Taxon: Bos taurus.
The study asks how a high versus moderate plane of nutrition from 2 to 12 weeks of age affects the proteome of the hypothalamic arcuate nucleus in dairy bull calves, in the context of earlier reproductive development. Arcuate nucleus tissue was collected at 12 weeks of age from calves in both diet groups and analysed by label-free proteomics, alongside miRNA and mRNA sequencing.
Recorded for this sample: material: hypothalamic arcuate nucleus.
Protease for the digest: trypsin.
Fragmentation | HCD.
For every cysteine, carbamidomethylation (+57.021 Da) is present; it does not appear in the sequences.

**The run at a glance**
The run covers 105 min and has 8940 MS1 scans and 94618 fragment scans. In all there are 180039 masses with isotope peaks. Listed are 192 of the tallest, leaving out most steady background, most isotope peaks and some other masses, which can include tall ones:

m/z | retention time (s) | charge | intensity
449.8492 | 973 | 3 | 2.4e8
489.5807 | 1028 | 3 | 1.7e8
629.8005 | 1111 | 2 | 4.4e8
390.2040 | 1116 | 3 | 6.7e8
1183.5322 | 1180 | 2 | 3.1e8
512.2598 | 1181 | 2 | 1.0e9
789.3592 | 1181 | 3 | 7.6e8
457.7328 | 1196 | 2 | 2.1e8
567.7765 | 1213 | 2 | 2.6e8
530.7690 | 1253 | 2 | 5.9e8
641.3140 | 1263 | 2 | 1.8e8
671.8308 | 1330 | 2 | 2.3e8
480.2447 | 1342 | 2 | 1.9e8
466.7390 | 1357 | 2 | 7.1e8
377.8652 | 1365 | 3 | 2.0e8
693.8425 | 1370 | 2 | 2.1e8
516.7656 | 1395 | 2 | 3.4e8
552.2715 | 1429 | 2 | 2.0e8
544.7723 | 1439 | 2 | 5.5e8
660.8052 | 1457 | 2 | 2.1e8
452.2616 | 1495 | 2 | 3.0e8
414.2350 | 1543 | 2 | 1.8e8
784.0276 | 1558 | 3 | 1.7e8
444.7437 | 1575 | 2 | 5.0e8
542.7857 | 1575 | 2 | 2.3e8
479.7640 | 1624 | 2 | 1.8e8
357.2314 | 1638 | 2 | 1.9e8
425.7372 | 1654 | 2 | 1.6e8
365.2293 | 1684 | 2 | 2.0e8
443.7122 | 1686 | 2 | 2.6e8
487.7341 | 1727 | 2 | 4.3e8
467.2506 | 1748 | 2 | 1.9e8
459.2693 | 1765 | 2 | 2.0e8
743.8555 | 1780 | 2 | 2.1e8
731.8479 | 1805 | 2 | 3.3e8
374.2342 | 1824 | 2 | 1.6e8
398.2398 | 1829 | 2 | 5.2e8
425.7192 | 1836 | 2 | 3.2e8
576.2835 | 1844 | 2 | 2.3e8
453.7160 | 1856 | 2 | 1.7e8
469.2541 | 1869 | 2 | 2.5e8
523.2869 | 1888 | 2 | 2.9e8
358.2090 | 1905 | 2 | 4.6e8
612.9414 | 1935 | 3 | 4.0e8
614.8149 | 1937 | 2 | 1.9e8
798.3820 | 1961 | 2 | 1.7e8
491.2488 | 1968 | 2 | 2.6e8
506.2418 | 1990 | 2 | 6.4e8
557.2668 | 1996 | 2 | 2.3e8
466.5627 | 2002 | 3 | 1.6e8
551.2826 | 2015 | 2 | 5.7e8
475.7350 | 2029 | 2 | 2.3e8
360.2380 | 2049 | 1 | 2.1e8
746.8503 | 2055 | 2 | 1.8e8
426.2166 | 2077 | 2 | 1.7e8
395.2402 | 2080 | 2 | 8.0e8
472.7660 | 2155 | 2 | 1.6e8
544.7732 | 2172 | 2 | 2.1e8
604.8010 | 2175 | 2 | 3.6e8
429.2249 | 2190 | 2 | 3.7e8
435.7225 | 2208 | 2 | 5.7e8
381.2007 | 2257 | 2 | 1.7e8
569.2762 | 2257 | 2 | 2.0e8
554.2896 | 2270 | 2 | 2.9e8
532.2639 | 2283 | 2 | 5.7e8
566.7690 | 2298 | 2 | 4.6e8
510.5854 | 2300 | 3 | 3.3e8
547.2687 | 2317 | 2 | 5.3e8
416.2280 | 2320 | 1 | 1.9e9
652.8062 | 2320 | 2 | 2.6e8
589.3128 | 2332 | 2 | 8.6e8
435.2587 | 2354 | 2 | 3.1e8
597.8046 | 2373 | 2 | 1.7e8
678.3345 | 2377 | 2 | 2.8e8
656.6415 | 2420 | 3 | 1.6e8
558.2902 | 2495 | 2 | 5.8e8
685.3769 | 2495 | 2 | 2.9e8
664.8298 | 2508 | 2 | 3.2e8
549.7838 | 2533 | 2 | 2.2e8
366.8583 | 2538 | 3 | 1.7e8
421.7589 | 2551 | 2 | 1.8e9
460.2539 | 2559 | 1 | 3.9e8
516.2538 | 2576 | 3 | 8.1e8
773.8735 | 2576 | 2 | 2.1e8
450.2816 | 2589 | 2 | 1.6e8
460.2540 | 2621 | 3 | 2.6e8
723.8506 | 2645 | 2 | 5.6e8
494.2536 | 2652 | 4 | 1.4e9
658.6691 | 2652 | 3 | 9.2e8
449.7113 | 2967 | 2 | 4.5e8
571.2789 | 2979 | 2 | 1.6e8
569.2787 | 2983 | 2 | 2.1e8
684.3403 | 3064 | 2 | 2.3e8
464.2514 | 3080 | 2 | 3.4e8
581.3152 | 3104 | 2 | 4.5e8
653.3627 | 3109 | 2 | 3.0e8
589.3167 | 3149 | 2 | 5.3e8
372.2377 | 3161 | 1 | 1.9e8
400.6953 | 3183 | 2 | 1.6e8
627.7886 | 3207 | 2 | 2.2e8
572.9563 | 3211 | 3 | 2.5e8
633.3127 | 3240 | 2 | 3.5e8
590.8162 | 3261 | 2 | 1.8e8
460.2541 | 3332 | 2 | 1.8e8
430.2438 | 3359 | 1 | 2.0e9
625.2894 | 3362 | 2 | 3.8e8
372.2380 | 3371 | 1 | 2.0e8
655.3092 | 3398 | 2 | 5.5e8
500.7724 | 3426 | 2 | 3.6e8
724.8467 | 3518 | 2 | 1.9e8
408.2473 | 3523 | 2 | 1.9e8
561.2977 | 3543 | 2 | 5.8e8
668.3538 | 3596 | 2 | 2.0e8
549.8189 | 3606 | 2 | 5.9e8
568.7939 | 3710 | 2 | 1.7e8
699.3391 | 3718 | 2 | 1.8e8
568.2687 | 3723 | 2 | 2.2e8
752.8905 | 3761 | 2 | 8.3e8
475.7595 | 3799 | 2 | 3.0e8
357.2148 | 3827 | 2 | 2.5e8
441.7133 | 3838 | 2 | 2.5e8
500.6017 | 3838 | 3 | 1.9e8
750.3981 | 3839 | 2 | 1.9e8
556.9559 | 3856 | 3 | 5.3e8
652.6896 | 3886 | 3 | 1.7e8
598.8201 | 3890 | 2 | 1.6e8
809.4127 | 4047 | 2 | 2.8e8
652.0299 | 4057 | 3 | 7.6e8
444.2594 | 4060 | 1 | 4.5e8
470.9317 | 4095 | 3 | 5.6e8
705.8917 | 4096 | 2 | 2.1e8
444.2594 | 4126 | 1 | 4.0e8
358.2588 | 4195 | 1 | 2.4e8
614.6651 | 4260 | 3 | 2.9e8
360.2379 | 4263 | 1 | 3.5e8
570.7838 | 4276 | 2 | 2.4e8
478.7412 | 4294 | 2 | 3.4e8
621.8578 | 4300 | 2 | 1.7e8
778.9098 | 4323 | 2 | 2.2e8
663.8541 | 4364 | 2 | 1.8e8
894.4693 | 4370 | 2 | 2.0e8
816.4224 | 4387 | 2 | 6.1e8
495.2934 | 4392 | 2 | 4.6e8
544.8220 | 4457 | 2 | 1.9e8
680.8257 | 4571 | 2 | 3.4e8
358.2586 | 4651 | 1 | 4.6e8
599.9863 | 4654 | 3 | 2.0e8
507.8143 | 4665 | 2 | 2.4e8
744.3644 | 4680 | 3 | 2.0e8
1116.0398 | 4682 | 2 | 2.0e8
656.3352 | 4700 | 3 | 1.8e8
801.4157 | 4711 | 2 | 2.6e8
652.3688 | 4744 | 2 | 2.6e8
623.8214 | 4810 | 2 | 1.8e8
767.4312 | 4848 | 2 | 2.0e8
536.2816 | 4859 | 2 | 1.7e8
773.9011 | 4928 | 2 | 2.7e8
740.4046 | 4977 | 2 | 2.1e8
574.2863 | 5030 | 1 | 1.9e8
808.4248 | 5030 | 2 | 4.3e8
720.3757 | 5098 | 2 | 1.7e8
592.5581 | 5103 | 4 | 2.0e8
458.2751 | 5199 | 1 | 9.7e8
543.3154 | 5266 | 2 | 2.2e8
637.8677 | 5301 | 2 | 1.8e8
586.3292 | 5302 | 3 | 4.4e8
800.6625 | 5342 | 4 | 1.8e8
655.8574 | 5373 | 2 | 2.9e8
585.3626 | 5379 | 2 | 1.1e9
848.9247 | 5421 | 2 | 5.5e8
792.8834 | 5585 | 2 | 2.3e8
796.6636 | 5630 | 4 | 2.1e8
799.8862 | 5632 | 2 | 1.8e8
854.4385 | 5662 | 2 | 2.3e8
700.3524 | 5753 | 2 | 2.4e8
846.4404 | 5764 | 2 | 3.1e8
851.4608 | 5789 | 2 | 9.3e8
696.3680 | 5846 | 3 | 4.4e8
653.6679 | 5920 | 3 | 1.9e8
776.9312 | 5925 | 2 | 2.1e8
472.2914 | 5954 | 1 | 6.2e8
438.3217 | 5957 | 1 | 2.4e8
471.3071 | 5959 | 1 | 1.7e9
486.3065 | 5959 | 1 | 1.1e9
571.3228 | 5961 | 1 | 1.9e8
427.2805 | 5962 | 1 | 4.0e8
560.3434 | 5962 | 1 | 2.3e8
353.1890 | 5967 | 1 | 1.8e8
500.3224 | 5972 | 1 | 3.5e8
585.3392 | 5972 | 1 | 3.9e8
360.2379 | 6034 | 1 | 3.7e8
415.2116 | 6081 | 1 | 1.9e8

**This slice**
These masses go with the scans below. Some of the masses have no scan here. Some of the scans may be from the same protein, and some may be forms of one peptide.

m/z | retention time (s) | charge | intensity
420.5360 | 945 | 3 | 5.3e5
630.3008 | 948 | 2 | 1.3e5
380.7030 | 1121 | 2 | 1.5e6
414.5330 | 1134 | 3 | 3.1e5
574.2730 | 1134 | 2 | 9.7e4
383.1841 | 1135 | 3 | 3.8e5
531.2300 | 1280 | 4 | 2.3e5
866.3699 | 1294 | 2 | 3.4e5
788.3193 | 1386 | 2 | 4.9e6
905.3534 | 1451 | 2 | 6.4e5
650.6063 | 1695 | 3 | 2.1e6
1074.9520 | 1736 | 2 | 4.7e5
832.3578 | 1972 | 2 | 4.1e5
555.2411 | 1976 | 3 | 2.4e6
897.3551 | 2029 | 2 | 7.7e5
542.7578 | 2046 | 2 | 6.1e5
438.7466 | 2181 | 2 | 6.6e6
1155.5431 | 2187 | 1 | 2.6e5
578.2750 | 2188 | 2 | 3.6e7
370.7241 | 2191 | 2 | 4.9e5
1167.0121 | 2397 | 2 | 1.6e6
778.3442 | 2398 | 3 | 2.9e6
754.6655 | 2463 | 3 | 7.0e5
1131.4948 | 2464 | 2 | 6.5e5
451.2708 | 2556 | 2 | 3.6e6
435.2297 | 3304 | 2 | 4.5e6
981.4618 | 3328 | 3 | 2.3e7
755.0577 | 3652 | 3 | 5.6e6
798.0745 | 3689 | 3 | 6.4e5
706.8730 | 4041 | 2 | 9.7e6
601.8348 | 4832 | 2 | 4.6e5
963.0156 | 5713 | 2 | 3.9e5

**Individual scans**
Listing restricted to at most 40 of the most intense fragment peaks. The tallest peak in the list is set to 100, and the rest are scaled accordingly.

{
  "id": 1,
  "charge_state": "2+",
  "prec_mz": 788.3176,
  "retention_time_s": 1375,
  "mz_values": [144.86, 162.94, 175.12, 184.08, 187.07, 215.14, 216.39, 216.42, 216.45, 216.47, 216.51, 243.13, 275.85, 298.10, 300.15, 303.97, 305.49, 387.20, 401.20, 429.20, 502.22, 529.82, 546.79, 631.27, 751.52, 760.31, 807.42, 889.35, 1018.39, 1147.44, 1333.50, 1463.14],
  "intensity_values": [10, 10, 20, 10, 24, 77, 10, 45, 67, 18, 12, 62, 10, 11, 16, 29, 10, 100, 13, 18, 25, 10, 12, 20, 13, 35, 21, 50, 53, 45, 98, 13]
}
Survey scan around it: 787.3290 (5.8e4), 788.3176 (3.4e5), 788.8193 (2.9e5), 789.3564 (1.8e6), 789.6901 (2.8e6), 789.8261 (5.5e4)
Putative peptide: LEGEEEEEEDPDR
Confidence: 99%
Source protein: Chromogranin-A (CHGA, P05059)
Marked peaks:
175.12,y1
187.07,internal-EG
215.14,a2
243.13,b2
300.15,b3
387.20,y3
401.20,a4
429.20,b4
502.22,y4
631.27,y5
760.31,y6
889.35,y7
1018.39,y8
1147.44,y9
1333.50,y11

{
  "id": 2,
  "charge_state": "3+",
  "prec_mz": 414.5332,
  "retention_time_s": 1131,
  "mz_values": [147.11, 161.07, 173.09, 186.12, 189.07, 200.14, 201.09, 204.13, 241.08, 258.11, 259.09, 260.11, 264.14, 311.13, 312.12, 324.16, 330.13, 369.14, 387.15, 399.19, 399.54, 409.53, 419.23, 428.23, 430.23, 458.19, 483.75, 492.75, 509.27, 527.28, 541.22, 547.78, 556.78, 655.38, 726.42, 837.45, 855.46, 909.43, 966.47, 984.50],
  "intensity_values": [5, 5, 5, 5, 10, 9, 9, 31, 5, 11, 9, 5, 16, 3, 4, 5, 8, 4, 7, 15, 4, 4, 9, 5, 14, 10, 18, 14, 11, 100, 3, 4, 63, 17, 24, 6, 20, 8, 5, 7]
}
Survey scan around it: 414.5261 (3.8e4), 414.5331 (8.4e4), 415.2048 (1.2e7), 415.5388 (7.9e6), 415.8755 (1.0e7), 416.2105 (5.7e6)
Putative peptide: no confident match

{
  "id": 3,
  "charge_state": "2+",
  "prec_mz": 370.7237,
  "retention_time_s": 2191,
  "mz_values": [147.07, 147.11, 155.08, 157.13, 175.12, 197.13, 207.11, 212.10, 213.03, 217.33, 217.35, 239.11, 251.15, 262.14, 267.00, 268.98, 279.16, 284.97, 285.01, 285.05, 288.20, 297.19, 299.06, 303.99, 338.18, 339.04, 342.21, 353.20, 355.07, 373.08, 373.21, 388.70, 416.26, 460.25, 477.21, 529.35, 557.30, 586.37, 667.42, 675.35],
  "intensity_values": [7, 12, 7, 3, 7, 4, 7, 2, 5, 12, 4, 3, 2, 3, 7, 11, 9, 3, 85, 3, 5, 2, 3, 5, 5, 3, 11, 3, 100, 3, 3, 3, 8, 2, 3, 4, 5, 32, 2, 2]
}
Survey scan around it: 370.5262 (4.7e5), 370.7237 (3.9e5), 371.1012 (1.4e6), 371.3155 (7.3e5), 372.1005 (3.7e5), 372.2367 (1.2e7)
Putative peptide: GPGLQLR
Confidence: 99%
Source protein: Chromogranin-A (CHGA, P05059)
Marked peaks:
155.08,b2
175.12,y1
212.10,b3
288.20,y2
342.21,y6++
416.26,y3
529.35,y4
586.37,y5

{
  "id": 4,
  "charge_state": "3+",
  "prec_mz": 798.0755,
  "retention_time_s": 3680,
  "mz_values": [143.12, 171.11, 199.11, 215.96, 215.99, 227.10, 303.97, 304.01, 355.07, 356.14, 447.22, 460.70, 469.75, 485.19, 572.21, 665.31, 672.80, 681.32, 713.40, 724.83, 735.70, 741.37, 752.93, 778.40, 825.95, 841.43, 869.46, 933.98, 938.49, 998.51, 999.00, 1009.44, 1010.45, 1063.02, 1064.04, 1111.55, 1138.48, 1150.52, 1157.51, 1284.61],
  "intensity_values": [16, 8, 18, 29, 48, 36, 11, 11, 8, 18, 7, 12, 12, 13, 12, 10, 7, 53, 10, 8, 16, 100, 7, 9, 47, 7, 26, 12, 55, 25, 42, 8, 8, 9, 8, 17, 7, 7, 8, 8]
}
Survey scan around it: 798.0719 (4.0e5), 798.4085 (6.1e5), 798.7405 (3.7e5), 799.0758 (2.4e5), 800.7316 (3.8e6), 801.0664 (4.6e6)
Putative peptide: AVPEEESPPTAAFKPPPSLGNKE
Confidence: 90%
Source protein: Chromogranin-A (CHGA, P05059)
Marked peaks:
143.12,a2
171.11,b2
356.14,internal-PEE
447.22,y4
469.75,y9++
485.19,internal-PEEE
741.37,y21+++
825.95,y16++
841.43,y8
869.46,y17++
933.98,y18++
938.49,y9
998.51,y19++
999.00,y19++ 13C
1063.02,y20++
1111.55,y21++

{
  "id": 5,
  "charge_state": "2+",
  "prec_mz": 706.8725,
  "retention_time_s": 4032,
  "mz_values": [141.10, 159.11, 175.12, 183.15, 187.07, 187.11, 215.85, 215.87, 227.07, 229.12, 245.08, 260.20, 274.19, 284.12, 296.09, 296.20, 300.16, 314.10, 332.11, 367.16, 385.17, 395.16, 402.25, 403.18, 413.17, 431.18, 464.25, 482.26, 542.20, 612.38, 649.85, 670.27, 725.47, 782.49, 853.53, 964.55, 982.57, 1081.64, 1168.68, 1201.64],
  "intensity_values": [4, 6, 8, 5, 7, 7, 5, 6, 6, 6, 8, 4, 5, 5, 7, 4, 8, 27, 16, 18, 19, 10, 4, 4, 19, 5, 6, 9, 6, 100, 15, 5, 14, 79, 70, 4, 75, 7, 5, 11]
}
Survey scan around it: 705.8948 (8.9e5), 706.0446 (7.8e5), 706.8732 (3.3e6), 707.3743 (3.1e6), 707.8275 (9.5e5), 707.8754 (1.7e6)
Putative peptide: EDSVEAGLPLQVR
Confidence: 99%
Source protein: Chromogranin-A (CHGA, P05059)
Marked peaks:
159.11,internal-SV-CO
175.12,y1
187.11,internal-SV
227.07,b2-H2O
229.12,internal-VE
245.08,b2
274.19,y2
300.16,internal-VEA
314.10,b3-H2O
332.11,b3
402.25,y3
403.18,a4
413.17,b4-H2O
431.18,b4
612.38,y5
670.27,b7-H2O
725.47,y6
782.49,y7
853.53,y8
964.55,y9-H2O
982.57,y9
1081.64,y10
1168.68,y11

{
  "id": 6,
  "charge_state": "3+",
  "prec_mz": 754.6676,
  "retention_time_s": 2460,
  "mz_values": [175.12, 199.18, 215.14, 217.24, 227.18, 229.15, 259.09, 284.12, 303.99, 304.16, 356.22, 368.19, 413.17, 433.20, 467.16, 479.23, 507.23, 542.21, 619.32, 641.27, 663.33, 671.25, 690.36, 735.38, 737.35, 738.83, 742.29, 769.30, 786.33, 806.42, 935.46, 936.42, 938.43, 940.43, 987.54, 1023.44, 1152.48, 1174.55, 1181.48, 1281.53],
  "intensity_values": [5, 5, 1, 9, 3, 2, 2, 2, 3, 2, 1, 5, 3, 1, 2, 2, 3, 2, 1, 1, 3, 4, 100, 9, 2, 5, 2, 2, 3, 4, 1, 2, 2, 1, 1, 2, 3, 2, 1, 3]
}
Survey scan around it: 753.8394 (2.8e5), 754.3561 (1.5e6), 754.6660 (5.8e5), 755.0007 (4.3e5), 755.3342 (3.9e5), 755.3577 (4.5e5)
Putative peptide: VEEDNQAPGEEEEAPSNAHPL
Confidence: 90%
Source protein: Chromogranin-A (CHGA, P05059)
Marked peaks:
229.15,y2
368.19,y7++
735.38,y7
738.83,y14++
769.30,b7-NH3
786.33,b7
806.42,y8
935.46,y9

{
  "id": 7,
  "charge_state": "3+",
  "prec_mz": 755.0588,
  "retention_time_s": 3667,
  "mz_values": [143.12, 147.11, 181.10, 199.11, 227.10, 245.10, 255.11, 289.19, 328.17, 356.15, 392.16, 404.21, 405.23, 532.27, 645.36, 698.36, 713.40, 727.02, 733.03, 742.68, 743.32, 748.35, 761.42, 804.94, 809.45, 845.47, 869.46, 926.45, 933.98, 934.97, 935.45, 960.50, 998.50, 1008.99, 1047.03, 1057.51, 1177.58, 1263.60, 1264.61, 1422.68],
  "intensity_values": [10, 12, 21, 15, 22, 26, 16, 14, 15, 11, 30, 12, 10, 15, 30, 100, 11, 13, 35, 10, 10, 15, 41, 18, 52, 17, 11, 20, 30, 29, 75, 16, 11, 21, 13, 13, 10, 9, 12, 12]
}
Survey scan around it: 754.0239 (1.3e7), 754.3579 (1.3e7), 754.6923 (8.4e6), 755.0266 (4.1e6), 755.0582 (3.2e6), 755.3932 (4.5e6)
Compared with scan 4, this peptide measures about 129.05 Da lighter. Moved by the same mass, divided by the ion's charge: that scan's y9 to 809.45 (y8 here), y9++ to 405.23 (y8++ here), y16++ to 761.42 (y15++ here), y17++ to 804.94 (y16++ here), y18++ to 869.46 (y17++ here).
Putative peptide: AVPEEESPPTAAFKPPPSLGNK
Confidence: 90%
Source protein: Chromogranin-A (CHGA, P05059)
Marked peaks:
143.12,a2
147.11,y1
356.15,internal-PEE
405.23,y8++
698.36,y20+++
761.42,y15++
804.94,y16++
809.45,y8
869.46,y17++
933.98,y18++
998.50,y19++
1047.03,y20++
Probably mixed in: M[+15.9949]PFPVNHGTSSEDSLLQDAAK, charge 3, m/z 754.02; its peaks: b2 245.10, y3 289.19, b3 392.16, y4 404.21, y5 532.27, y6 645.36, y8 845.47, y9 960.50, y12 1263.60

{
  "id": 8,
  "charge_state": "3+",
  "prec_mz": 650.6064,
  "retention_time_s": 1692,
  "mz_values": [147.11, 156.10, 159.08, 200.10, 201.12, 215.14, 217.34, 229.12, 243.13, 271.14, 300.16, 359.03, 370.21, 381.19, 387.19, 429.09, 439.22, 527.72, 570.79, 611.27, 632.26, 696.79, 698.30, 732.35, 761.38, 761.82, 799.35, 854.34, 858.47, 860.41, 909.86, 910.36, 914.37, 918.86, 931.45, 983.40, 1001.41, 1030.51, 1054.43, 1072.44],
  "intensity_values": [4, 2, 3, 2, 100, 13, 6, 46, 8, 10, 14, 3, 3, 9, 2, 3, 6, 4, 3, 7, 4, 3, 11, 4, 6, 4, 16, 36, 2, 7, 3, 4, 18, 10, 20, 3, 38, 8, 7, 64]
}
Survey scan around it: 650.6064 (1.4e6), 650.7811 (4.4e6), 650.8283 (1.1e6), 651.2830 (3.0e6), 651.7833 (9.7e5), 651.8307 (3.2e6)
Against scan 1, the neutral mass is about 374.18 Da heavier. Recurring here: that scan's b2 and b3. Shifted by that mass: scan 1's y3 to 761.38 (y6 here).
Putative peptide: LEGEEEEEEDPDRSMR
Confidence: 90%
Source protein: Chromogranin-A (CHGA, P05059)
Marked peaks:
215.14,a2
243.13,b2
300.16,b3
381.19,y6++
632.26,y10++
696.79,y11++
761.38,y6
854.34,y14++
909.86,y15-H2O++
910.36,y15-NH3++
918.86,y15++
Probably mixed in: DIASDTSGDYEK, charge 2, m/z 650.78; its peaks: y1 147.11, b2 229.12, b4 387.19, y3 439.22, y5 611.27, y6 698.30, y7 799.35, y8 914.37, y9 1001.41, y10 1072.44

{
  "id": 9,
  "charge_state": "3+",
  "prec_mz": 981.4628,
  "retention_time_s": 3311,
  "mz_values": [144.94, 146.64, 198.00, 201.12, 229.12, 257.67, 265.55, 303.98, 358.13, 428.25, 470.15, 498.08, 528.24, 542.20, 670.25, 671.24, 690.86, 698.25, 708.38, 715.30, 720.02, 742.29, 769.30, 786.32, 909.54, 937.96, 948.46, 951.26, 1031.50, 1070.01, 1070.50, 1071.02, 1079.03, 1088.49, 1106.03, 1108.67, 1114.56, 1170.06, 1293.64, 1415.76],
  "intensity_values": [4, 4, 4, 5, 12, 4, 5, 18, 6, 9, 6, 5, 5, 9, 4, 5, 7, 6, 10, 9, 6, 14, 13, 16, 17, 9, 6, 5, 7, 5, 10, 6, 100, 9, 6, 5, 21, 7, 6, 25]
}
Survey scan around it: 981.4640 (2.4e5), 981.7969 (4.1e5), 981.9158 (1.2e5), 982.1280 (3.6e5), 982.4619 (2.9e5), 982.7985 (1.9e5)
Relative to scan 6, the neutral mass is about 680.39 Da heavier. The peaks in common include that scan's b7. Shifted by that mass, divided by the ion's charge: scan 6's y2 to 909.54 (y9 here), y7 to 1415.76 (y14 here), y7++ to 708.38 (y14++ here), y14++ to 1079.03 (y21++ here).
Putative peptide: VEEDNQAPGEEEEAPSNAHPLASLPSPK
Confidence: 60%
Source protein: Chromogranin-A (CHGA, P05059), if the peptide is right
Marked peaks:
201.12,a2
229.12,b2
358.13,internal-DNQ
428.25,y4
698.25,b6-NH3
708.38,y14++
715.30,b6
769.30,b7-NH3
786.32,b7
909.54,y9
1070.01,y21-H2O++
1070.50,y21-NH3++
1079.03,y21++
1106.03,y22-NH3++
1114.56,y22++
1170.06,y23-NH3++
1415.76,y14

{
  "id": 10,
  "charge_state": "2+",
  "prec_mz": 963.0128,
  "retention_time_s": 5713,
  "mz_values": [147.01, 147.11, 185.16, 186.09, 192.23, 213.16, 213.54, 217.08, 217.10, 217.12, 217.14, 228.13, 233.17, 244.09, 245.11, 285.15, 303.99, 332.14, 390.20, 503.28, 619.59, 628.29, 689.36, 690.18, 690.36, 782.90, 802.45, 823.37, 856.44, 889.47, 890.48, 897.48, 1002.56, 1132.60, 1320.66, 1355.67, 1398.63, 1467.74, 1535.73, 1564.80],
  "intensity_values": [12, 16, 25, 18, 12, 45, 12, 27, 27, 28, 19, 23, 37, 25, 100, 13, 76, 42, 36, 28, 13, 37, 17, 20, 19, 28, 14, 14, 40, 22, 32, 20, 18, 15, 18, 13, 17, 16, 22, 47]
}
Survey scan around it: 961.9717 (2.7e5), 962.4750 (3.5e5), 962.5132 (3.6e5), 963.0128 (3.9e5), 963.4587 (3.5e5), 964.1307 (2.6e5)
Putative peptide: LVFPLEDNVRLPAQSPE picked at isotope +1
Confidence: 90%
Source protein: Sodium/hydrogen exchanger (SLC9A7, A0AAA9TML0)
Marked peaks:
185.16,a2
213.16,b2
245.11,y2
332.14,y3
628.29,y6
782.90,y14++
856.44,y15++
897.48,y8
1467.74,y13
1564.80,y14

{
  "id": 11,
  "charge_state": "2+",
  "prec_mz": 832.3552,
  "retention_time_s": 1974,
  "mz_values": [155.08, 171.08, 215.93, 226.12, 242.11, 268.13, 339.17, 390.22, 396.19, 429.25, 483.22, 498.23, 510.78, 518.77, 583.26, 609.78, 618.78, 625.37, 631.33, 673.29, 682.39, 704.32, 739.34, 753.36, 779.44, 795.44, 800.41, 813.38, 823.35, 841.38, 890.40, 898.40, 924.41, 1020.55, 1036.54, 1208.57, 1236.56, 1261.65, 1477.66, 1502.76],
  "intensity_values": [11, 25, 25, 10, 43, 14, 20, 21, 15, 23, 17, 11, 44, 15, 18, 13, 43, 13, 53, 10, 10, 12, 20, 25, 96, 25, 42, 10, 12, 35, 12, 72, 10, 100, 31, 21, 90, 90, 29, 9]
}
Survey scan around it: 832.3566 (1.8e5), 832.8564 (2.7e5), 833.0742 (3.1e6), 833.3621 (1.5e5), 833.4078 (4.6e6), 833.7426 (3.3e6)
Putative peptide: EEEEEKWEEAEAR
Confidence: 60%
Source protein: Chromogranin-A (CHGA, P05059), if the peptide is right
Marked peaks:
704.32,y6
823.35,precursor-H2O++
890.40,y7

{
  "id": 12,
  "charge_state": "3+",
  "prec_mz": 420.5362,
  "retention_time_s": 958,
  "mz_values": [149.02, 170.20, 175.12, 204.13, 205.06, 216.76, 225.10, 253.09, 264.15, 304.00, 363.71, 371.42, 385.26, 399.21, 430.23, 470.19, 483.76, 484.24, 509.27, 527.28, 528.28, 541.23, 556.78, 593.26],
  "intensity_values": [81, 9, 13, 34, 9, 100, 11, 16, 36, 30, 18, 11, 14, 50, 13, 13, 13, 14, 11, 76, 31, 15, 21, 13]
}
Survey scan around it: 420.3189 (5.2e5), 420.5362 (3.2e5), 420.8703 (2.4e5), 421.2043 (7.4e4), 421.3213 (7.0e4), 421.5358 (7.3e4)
Putative peptide: M[+15.9949]GAEEAKPPEGK
Confidence: 99%
Source protein: Chromogranin-A (CHGA, P05059)
Marked peaks:
204.13,y2
205.06,b2
264.15,y5++
363.71,y7++
399.21,precursor-CH4SO+++
430.23,y4
470.19,b5-CH4SO
484.24,y9-NH3++
509.27,y5-H2O
527.28,y5
528.28,y10++
541.23,b6-CH4SO
556.78,y11++

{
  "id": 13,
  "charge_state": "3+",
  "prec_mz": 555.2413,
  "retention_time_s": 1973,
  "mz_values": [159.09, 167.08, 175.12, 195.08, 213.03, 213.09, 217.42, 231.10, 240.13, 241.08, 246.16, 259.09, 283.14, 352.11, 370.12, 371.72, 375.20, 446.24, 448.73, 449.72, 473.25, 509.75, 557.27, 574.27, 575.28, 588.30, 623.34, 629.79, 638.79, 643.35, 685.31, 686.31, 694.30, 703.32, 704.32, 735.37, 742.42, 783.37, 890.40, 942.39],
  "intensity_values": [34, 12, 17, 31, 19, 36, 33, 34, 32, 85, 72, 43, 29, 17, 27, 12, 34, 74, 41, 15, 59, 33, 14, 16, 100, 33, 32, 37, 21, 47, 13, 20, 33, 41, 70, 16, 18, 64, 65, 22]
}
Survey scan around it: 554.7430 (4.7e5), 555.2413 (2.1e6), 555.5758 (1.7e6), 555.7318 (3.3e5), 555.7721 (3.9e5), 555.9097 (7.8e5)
Putative peptide: EEEEEKWEEAEAR
Confidence: 99%
Source protein: Chromogranin-A (CHGA, P05059)
Marked peaks:
159.09,imm(W)
175.12,y1
231.10,a2
241.08,b2-H2O
246.16,y2
259.09,b2
370.12,b3-H2O
375.20,y3
446.24,y4
509.75,y8++
557.27,y5-H2O
574.27,y9++
575.28,y5
629.79,y10-H2O++
638.79,y10++
686.31,y6-H2O
694.30,y11-H2O++
703.32,y11++
704.32,y6
890.40,y7
942.39,b7-H2O

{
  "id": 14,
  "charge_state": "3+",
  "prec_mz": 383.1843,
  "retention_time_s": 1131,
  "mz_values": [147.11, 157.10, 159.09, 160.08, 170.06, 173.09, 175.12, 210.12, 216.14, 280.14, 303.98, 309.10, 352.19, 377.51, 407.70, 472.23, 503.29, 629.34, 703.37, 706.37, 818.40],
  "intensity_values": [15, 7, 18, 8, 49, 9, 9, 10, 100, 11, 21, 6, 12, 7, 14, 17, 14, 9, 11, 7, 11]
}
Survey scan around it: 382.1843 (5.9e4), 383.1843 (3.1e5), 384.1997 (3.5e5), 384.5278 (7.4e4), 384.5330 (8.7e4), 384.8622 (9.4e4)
Putative peptide: WEEAEAREK
Confidence: 90%
Source protein: Chromogranin-A (CHGA, P05059)
Marked peaks:
147.11,y1
159.09,imm(W)
352.19,y6++
377.51,precursor-NH3+++
407.70,y7-H2O++
472.23,y8-H2O++
503.29,y4
703.37,y6

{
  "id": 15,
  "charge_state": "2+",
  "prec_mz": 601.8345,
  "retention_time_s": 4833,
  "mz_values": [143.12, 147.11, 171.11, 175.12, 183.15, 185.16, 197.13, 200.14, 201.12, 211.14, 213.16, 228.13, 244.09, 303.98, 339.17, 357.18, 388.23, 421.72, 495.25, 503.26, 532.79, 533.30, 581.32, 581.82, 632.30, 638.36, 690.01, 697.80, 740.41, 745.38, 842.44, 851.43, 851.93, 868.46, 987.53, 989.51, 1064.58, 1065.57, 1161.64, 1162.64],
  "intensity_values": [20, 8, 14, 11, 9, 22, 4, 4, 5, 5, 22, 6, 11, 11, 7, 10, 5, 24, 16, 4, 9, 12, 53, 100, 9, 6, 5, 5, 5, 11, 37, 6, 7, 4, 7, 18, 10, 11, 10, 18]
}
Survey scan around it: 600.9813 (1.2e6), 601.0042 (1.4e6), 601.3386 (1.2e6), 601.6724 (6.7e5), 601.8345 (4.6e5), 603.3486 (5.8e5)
Putative peptide: LVFPLEDNVR picked at isotope +1
Confidence: 99%
Source protein: Sodium/hydrogen exchanger (SLC9A7, A0AAA9TML0)
Marked peaks:
175.12,y1
185.16,a2
213.16,b2
388.23,y3
421.72,y7++
495.25,y8++
503.26,y4
632.30,y5
745.38,y6
842.44,y7
989.51,y8

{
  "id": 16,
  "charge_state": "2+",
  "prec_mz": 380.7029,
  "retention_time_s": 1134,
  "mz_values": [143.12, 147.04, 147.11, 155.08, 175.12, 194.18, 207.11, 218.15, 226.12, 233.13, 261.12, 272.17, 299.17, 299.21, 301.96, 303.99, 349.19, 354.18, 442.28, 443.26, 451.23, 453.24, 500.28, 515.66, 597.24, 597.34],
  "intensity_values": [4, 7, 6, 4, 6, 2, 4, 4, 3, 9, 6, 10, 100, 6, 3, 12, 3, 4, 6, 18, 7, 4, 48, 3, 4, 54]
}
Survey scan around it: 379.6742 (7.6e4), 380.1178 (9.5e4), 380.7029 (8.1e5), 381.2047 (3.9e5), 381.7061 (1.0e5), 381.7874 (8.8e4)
Putative peptide: YPGPQAK
Confidence: 99%
Source protein: Chromogranin-A (CHGA, P05059)
Marked peaks:
147.11,y1
155.08,internal-PG
218.15,y2
226.12,internal-PQ
233.13,a2
261.12,b2
299.17,y6++
354.18,internal-GPQA
443.26,y4
451.23,internal-PGPQA
500.28,y5
597.34,y6

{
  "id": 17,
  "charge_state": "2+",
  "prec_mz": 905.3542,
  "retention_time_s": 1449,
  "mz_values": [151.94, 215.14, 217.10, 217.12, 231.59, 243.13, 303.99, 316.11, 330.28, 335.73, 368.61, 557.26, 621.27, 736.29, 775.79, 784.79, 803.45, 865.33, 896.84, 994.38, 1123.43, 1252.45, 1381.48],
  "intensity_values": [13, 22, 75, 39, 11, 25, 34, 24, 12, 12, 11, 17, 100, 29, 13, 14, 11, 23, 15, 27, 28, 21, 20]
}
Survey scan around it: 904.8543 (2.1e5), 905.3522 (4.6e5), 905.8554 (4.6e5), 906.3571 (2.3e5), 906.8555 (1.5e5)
Against scan 1, the neutral mass is about 234.07 Da heavier. Shared peaks include scan 1's b2. Moved by the same mass: scan 1's y3 to 621.27 (y5 here), y4 to 736.29 (y6 here), y5 to 865.33 (y7 here), y6 to 994.38 (y8 here), y7 to 1123.43 (y9 here).
Putative peptide: LEGEEEEEEDPDRSM[+15.9949]
Confidence: 85%
Close rivals: LEGEEEEEEDP[+15.9949]DRSM - 15%
Localization is not certain.
Source protein: Chromogranin-A (CHGA, P05059)
Marked peaks, assuming the first:
215.14,a2
243.13,b2
316.11,internal-EGE
557.26,y5-CH4SO
621.27,y5
736.29,y6
865.33,y7
896.84,precursor-NH3++
994.38,y8
1123.43,y9
1252.45,y10
1381.48,y11

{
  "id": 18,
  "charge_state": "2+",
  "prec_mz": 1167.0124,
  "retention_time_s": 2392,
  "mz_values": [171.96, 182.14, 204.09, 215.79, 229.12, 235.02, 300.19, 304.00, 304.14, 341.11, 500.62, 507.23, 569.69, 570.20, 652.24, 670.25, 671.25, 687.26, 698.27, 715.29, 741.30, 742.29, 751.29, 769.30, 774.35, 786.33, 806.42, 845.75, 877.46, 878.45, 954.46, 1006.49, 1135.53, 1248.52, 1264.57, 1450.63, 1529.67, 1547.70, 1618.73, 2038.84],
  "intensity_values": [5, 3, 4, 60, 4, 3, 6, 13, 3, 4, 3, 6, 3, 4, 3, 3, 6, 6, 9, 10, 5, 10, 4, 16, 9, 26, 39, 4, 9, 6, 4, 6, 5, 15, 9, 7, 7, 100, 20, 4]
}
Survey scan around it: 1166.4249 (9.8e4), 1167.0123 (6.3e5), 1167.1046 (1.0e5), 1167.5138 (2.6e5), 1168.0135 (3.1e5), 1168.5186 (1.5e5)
Relative to scan 6, the neutral mass is about 71.03 Da heavier. Shared peaks include scan 6's b7. Shifted by that mass, divided by the ion's charge: scan 6's y7 to 806.42 (y8 here), y8 to 877.46 (y9 here), y9 to 1006.49 (y10 here), y14++ to 774.35 (y15++ here).
Putative peptide: VEEDNQAPGEEEEAPSNAHPLA
Confidence: 90%
Source protein: Chromogranin-A (CHGA, P05059)
Marked peaks:
229.12,b2
300.19,y3
507.23,internal-PSNAH
570.20,b5-NH3
671.25,internal-PGEEEE
698.27,b6-NH3
715.29,b6
769.30,b7-NH3
774.35,y15++
786.33,b7
806.42,y8
877.46,y9
1006.49,y10
1135.53,y11
1264.57,y12
1450.63,y14
1529.67,y15-H2O
1547.70,y15
1618.73,y16

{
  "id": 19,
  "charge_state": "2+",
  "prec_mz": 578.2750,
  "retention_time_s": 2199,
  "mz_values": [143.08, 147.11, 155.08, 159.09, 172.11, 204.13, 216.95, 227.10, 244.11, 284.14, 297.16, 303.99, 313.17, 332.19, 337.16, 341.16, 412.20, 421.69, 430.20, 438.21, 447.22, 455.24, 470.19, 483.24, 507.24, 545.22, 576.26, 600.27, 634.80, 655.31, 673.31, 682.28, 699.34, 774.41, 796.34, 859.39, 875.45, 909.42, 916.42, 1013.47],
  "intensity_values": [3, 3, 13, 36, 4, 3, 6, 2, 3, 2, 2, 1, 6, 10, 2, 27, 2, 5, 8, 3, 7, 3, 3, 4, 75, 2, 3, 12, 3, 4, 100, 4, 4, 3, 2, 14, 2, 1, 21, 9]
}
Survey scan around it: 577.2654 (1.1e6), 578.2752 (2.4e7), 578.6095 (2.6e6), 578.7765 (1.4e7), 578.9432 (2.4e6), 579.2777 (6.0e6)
Putative peptide: AAPGWPEDGAGK
Confidence: 99%
Source protein: Chromogranin-A (CHGA, P05059)
Marked peaks:
143.08,b2
147.11,y1
155.08,internal-PG
159.09,imm(W)
204.13,y2
227.10,internal-PE
244.11,internal-GW
284.14,internal-WP
297.16,b4
332.19,y4
337.16,y7++
341.16,internal-PGW
412.20,internal-APGW
421.69,y8-NH3++
430.20,y8++
438.21,internal-PGWP
447.22,y5
455.24,a5
470.19,internal-PEDGA
483.24,b5
507.24,y10++
576.26,y6
655.31,y7-H2O
673.31,y7
682.28,internal-PGWPED
859.39,y8
916.42,y9
1013.47,y10

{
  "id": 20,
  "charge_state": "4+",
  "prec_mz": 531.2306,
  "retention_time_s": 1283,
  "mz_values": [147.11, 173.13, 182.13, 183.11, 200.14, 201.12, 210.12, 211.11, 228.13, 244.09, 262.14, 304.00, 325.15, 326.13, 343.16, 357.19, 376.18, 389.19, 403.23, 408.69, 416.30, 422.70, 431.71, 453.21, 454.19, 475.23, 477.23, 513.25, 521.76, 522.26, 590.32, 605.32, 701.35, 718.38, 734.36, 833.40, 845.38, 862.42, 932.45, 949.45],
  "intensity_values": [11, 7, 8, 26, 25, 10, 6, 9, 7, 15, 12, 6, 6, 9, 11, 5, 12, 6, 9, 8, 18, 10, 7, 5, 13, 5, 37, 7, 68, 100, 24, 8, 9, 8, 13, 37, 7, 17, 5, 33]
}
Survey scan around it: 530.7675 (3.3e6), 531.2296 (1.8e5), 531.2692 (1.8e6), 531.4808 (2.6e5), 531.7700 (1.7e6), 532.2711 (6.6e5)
Putative peptide: RLEGEEEEEEDPDRSM[+15.9949]R
Confidence: 60%
Source protein: Chromogranin-A (CHGA, P05059), if the peptide is right
Marked peaks:
357.19,y6-CH4SO++
389.19,y6++
Probably mixed in: QVDQLTNDK, charge 2, m/z 530.77; its peaks: y1 147.11, b2 228.13, y2 262.14, b3 343.16, y3 376.18, y4 477.23, y5 590.32, y6 718.38, y7 833.40

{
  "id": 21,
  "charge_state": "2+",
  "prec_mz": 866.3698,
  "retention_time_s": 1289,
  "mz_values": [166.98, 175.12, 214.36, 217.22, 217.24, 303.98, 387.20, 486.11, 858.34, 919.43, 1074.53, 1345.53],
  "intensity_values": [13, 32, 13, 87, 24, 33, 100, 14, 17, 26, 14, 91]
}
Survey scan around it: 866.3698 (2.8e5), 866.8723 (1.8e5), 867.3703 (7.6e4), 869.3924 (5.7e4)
Putative peptide: RLEGEEEEEEDPDR
Confidence: 60%
Source protein: Chromogranin-A (CHGA, P05059), if the peptide is right
Marked peaks:
175.12,y1
387.20,y3
1345.53,b11

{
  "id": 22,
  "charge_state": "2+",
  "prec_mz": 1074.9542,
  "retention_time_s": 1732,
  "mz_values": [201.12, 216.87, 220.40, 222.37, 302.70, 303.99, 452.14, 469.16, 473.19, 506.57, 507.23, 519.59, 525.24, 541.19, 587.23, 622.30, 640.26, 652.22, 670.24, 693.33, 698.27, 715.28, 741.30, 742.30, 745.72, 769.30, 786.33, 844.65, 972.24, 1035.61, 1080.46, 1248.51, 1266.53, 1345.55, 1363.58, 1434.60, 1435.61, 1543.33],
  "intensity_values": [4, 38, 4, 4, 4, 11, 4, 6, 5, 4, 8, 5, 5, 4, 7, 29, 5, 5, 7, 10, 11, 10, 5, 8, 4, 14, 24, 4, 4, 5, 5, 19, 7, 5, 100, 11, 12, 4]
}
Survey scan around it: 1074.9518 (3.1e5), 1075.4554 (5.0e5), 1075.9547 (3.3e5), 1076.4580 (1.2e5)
Against scan 6, the neutral mass is about 113.09 Da lighter. The peaks in common include that scan's b7. Shifted by that mass: that scan's y7 to 622.30 (y6 here), y8 to 693.33 (y7 here).
Putative peptide: VEEDNQAPGEEEEAPSNAHP
Confidence: 90%
Source protein: Chromogranin-A (CHGA, P05059)
Marked peaks:
201.12,a2
473.19,b4
507.23,y5-H2O
525.24,y5
587.23,b5
622.30,y6
693.33,y7
698.27,b6-NH3
715.28,b6
769.30,b7-NH3
786.33,b7
1080.46,y10
1248.51,y12-H2O
1266.53,y12
1345.55,y13-H2O
1363.58,y13
1434.60,y14
1435.61,y14 13C

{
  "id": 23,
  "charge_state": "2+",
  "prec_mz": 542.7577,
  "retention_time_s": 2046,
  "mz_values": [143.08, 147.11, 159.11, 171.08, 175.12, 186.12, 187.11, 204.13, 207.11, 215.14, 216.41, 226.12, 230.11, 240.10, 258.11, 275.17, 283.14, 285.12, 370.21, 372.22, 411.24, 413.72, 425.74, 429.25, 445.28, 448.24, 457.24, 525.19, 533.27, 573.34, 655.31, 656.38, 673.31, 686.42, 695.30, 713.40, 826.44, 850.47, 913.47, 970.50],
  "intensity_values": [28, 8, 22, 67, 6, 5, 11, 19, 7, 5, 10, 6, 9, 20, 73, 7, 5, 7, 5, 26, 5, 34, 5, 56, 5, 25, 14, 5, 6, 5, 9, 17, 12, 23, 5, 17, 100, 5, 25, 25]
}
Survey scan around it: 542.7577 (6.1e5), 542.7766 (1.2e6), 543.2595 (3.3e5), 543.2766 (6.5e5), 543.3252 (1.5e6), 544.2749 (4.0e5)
Against scan 19, the neutral mass is about 71.03 Da lighter. Shared peaks include scan 19's y1, y2 and y7. Shifted by that mass: scan 19's b4 to 226.12 (b3 here).
Putative peptide: APGWPEDGAGK
Confidence: 85%
Source protein: Chromogranin-A (CHGA, P05059)
Marked peaks:
147.11,y1
186.12,y2-H2O
187.11,y2-NH3
204.13,y2
226.12,b3
275.17,y3
655.31,y7-H2O
673.31,y7

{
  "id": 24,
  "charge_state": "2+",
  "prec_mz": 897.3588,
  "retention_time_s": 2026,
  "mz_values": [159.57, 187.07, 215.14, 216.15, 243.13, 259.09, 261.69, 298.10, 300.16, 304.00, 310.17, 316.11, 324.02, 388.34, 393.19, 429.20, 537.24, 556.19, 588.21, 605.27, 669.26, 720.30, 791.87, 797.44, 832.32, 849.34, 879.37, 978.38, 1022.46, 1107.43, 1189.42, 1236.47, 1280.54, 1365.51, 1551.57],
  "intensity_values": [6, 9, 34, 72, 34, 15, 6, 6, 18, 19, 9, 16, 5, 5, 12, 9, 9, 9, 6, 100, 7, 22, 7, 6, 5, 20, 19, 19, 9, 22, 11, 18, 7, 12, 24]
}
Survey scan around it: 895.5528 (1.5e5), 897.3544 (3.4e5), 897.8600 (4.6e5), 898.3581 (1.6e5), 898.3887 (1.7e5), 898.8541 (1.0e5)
Against scan 17, the neutral mass is about 15.99 Da lighter. The peaks in common include scan 17's b2. Moved by the same mass: that scan's y5 to 605.27, y6 to 720.30, y7 to 849.34, y8 to 978.38, y9 to 1107.43.
Putative peptide: LEGEEEEEEDPDRSM
Confidence: 99%
Source protein: Chromogranin-A (CHGA, P05059)
Marked peaks:
187.07,internal-EG
215.14,a2
243.13,b2
259.09,internal-EE
298.10,internal-EGE-H2O
300.16,b3
316.11,internal-EGE
393.19,y3
429.20,b4
605.27,y5
720.30,y6
849.34,y7
978.38,y8
1107.43,y9
1236.47,y10
1365.51,y11
1551.57,y13

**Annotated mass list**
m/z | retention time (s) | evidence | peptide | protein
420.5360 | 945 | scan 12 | M[+15.9949]GAEEAKPPEGK | CHGA
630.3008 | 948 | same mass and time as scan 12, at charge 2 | M[+15.9949]GAEEAKPPEGK | CHGA
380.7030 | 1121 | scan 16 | YPGPQAK | CHGA
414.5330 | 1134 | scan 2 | unlabelled | -
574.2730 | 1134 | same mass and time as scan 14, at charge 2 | WEEAEAREK | CHGA
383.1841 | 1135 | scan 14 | WEEAEAREK | CHGA
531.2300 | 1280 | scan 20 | RLEGEEEEEEDPDRSM[+15.9949]R (uncertain) | CHGA, if the peptide is right
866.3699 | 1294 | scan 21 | RLEGEEEEEEDPDR (uncertain) | CHGA, if the peptide is right
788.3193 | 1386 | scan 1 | LEGEEEEEEDPDR | CHGA
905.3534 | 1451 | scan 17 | LEGEEEEEEDPDRSM[+15.9949] (site uncertain) | CHGA
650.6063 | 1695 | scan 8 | LEGEEEEEEDPDRSMR | CHGA
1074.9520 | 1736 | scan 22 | VEEDNQAPGEEEEAPSNAHP | CHGA
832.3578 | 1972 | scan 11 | EEEEEKWEEAEAR (uncertain) | CHGA, if the peptide is right
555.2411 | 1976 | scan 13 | EEEEEKWEEAEAR | CHGA
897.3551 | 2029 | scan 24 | LEGEEEEEEDPDRSM | CHGA
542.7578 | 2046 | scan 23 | APGWPEDGAGK | CHGA
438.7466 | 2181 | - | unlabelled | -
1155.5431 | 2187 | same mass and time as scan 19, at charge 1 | AAPGWPEDGAGK | CHGA
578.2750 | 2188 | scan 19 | AAPGWPEDGAGK | CHGA
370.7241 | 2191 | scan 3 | GPGLQLR | CHGA
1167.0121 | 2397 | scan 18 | VEEDNQAPGEEEEAPSNAHPLA | CHGA
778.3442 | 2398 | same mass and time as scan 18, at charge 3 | VEEDNQAPGEEEEAPSNAHPLA | CHGA
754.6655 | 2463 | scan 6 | VEEDNQAPGEEEEAPSNAHPL | CHGA
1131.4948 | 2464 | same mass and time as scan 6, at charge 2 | VEEDNQAPGEEEEAPSNAHPL | CHGA
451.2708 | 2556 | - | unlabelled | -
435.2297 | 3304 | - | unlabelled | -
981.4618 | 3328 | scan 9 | VEEDNQAPGEEEEAPSNAHPLASLPSPK (uncertain) | CHGA, if the peptide is right
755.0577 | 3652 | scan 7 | AVPEEESPPTAAFKPPPSLGNK | CHGA
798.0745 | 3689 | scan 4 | AVPEEESPPTAAFKPPPSLGNKE | CHGA
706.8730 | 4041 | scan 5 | EDSVEAGLPLQVR | CHGA
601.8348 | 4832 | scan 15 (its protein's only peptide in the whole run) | LVFPLEDNVR picked at isotope +1 | SLC9A7 (rests on one peptide)
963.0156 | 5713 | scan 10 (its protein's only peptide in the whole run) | LVFPLEDNVRLPAQSPE picked at isotope +1 | SLC9A7 (rests on one peptide)

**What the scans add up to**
- Scans 1, 3, 4, 5, 6, 7, 8, 12, 13, 14, 16, 17, 18, 19, 22, 23 and 24: 16 peptides of Chromogranin-A (CHGA, P05059). These scans cover residues 163-184, 191-197, 225-262, 266-289, 350-365, 377-383 and 392-404 of its 449 residues. Scans 9, 11, 20 and 21 may belong here too.
- Scans 10 and 15: 2 peptides of Sodium/hydrogen exchanger (SLC9A7, A0AAA9TML0). These scans cover residues 732-748 of its 748 residues.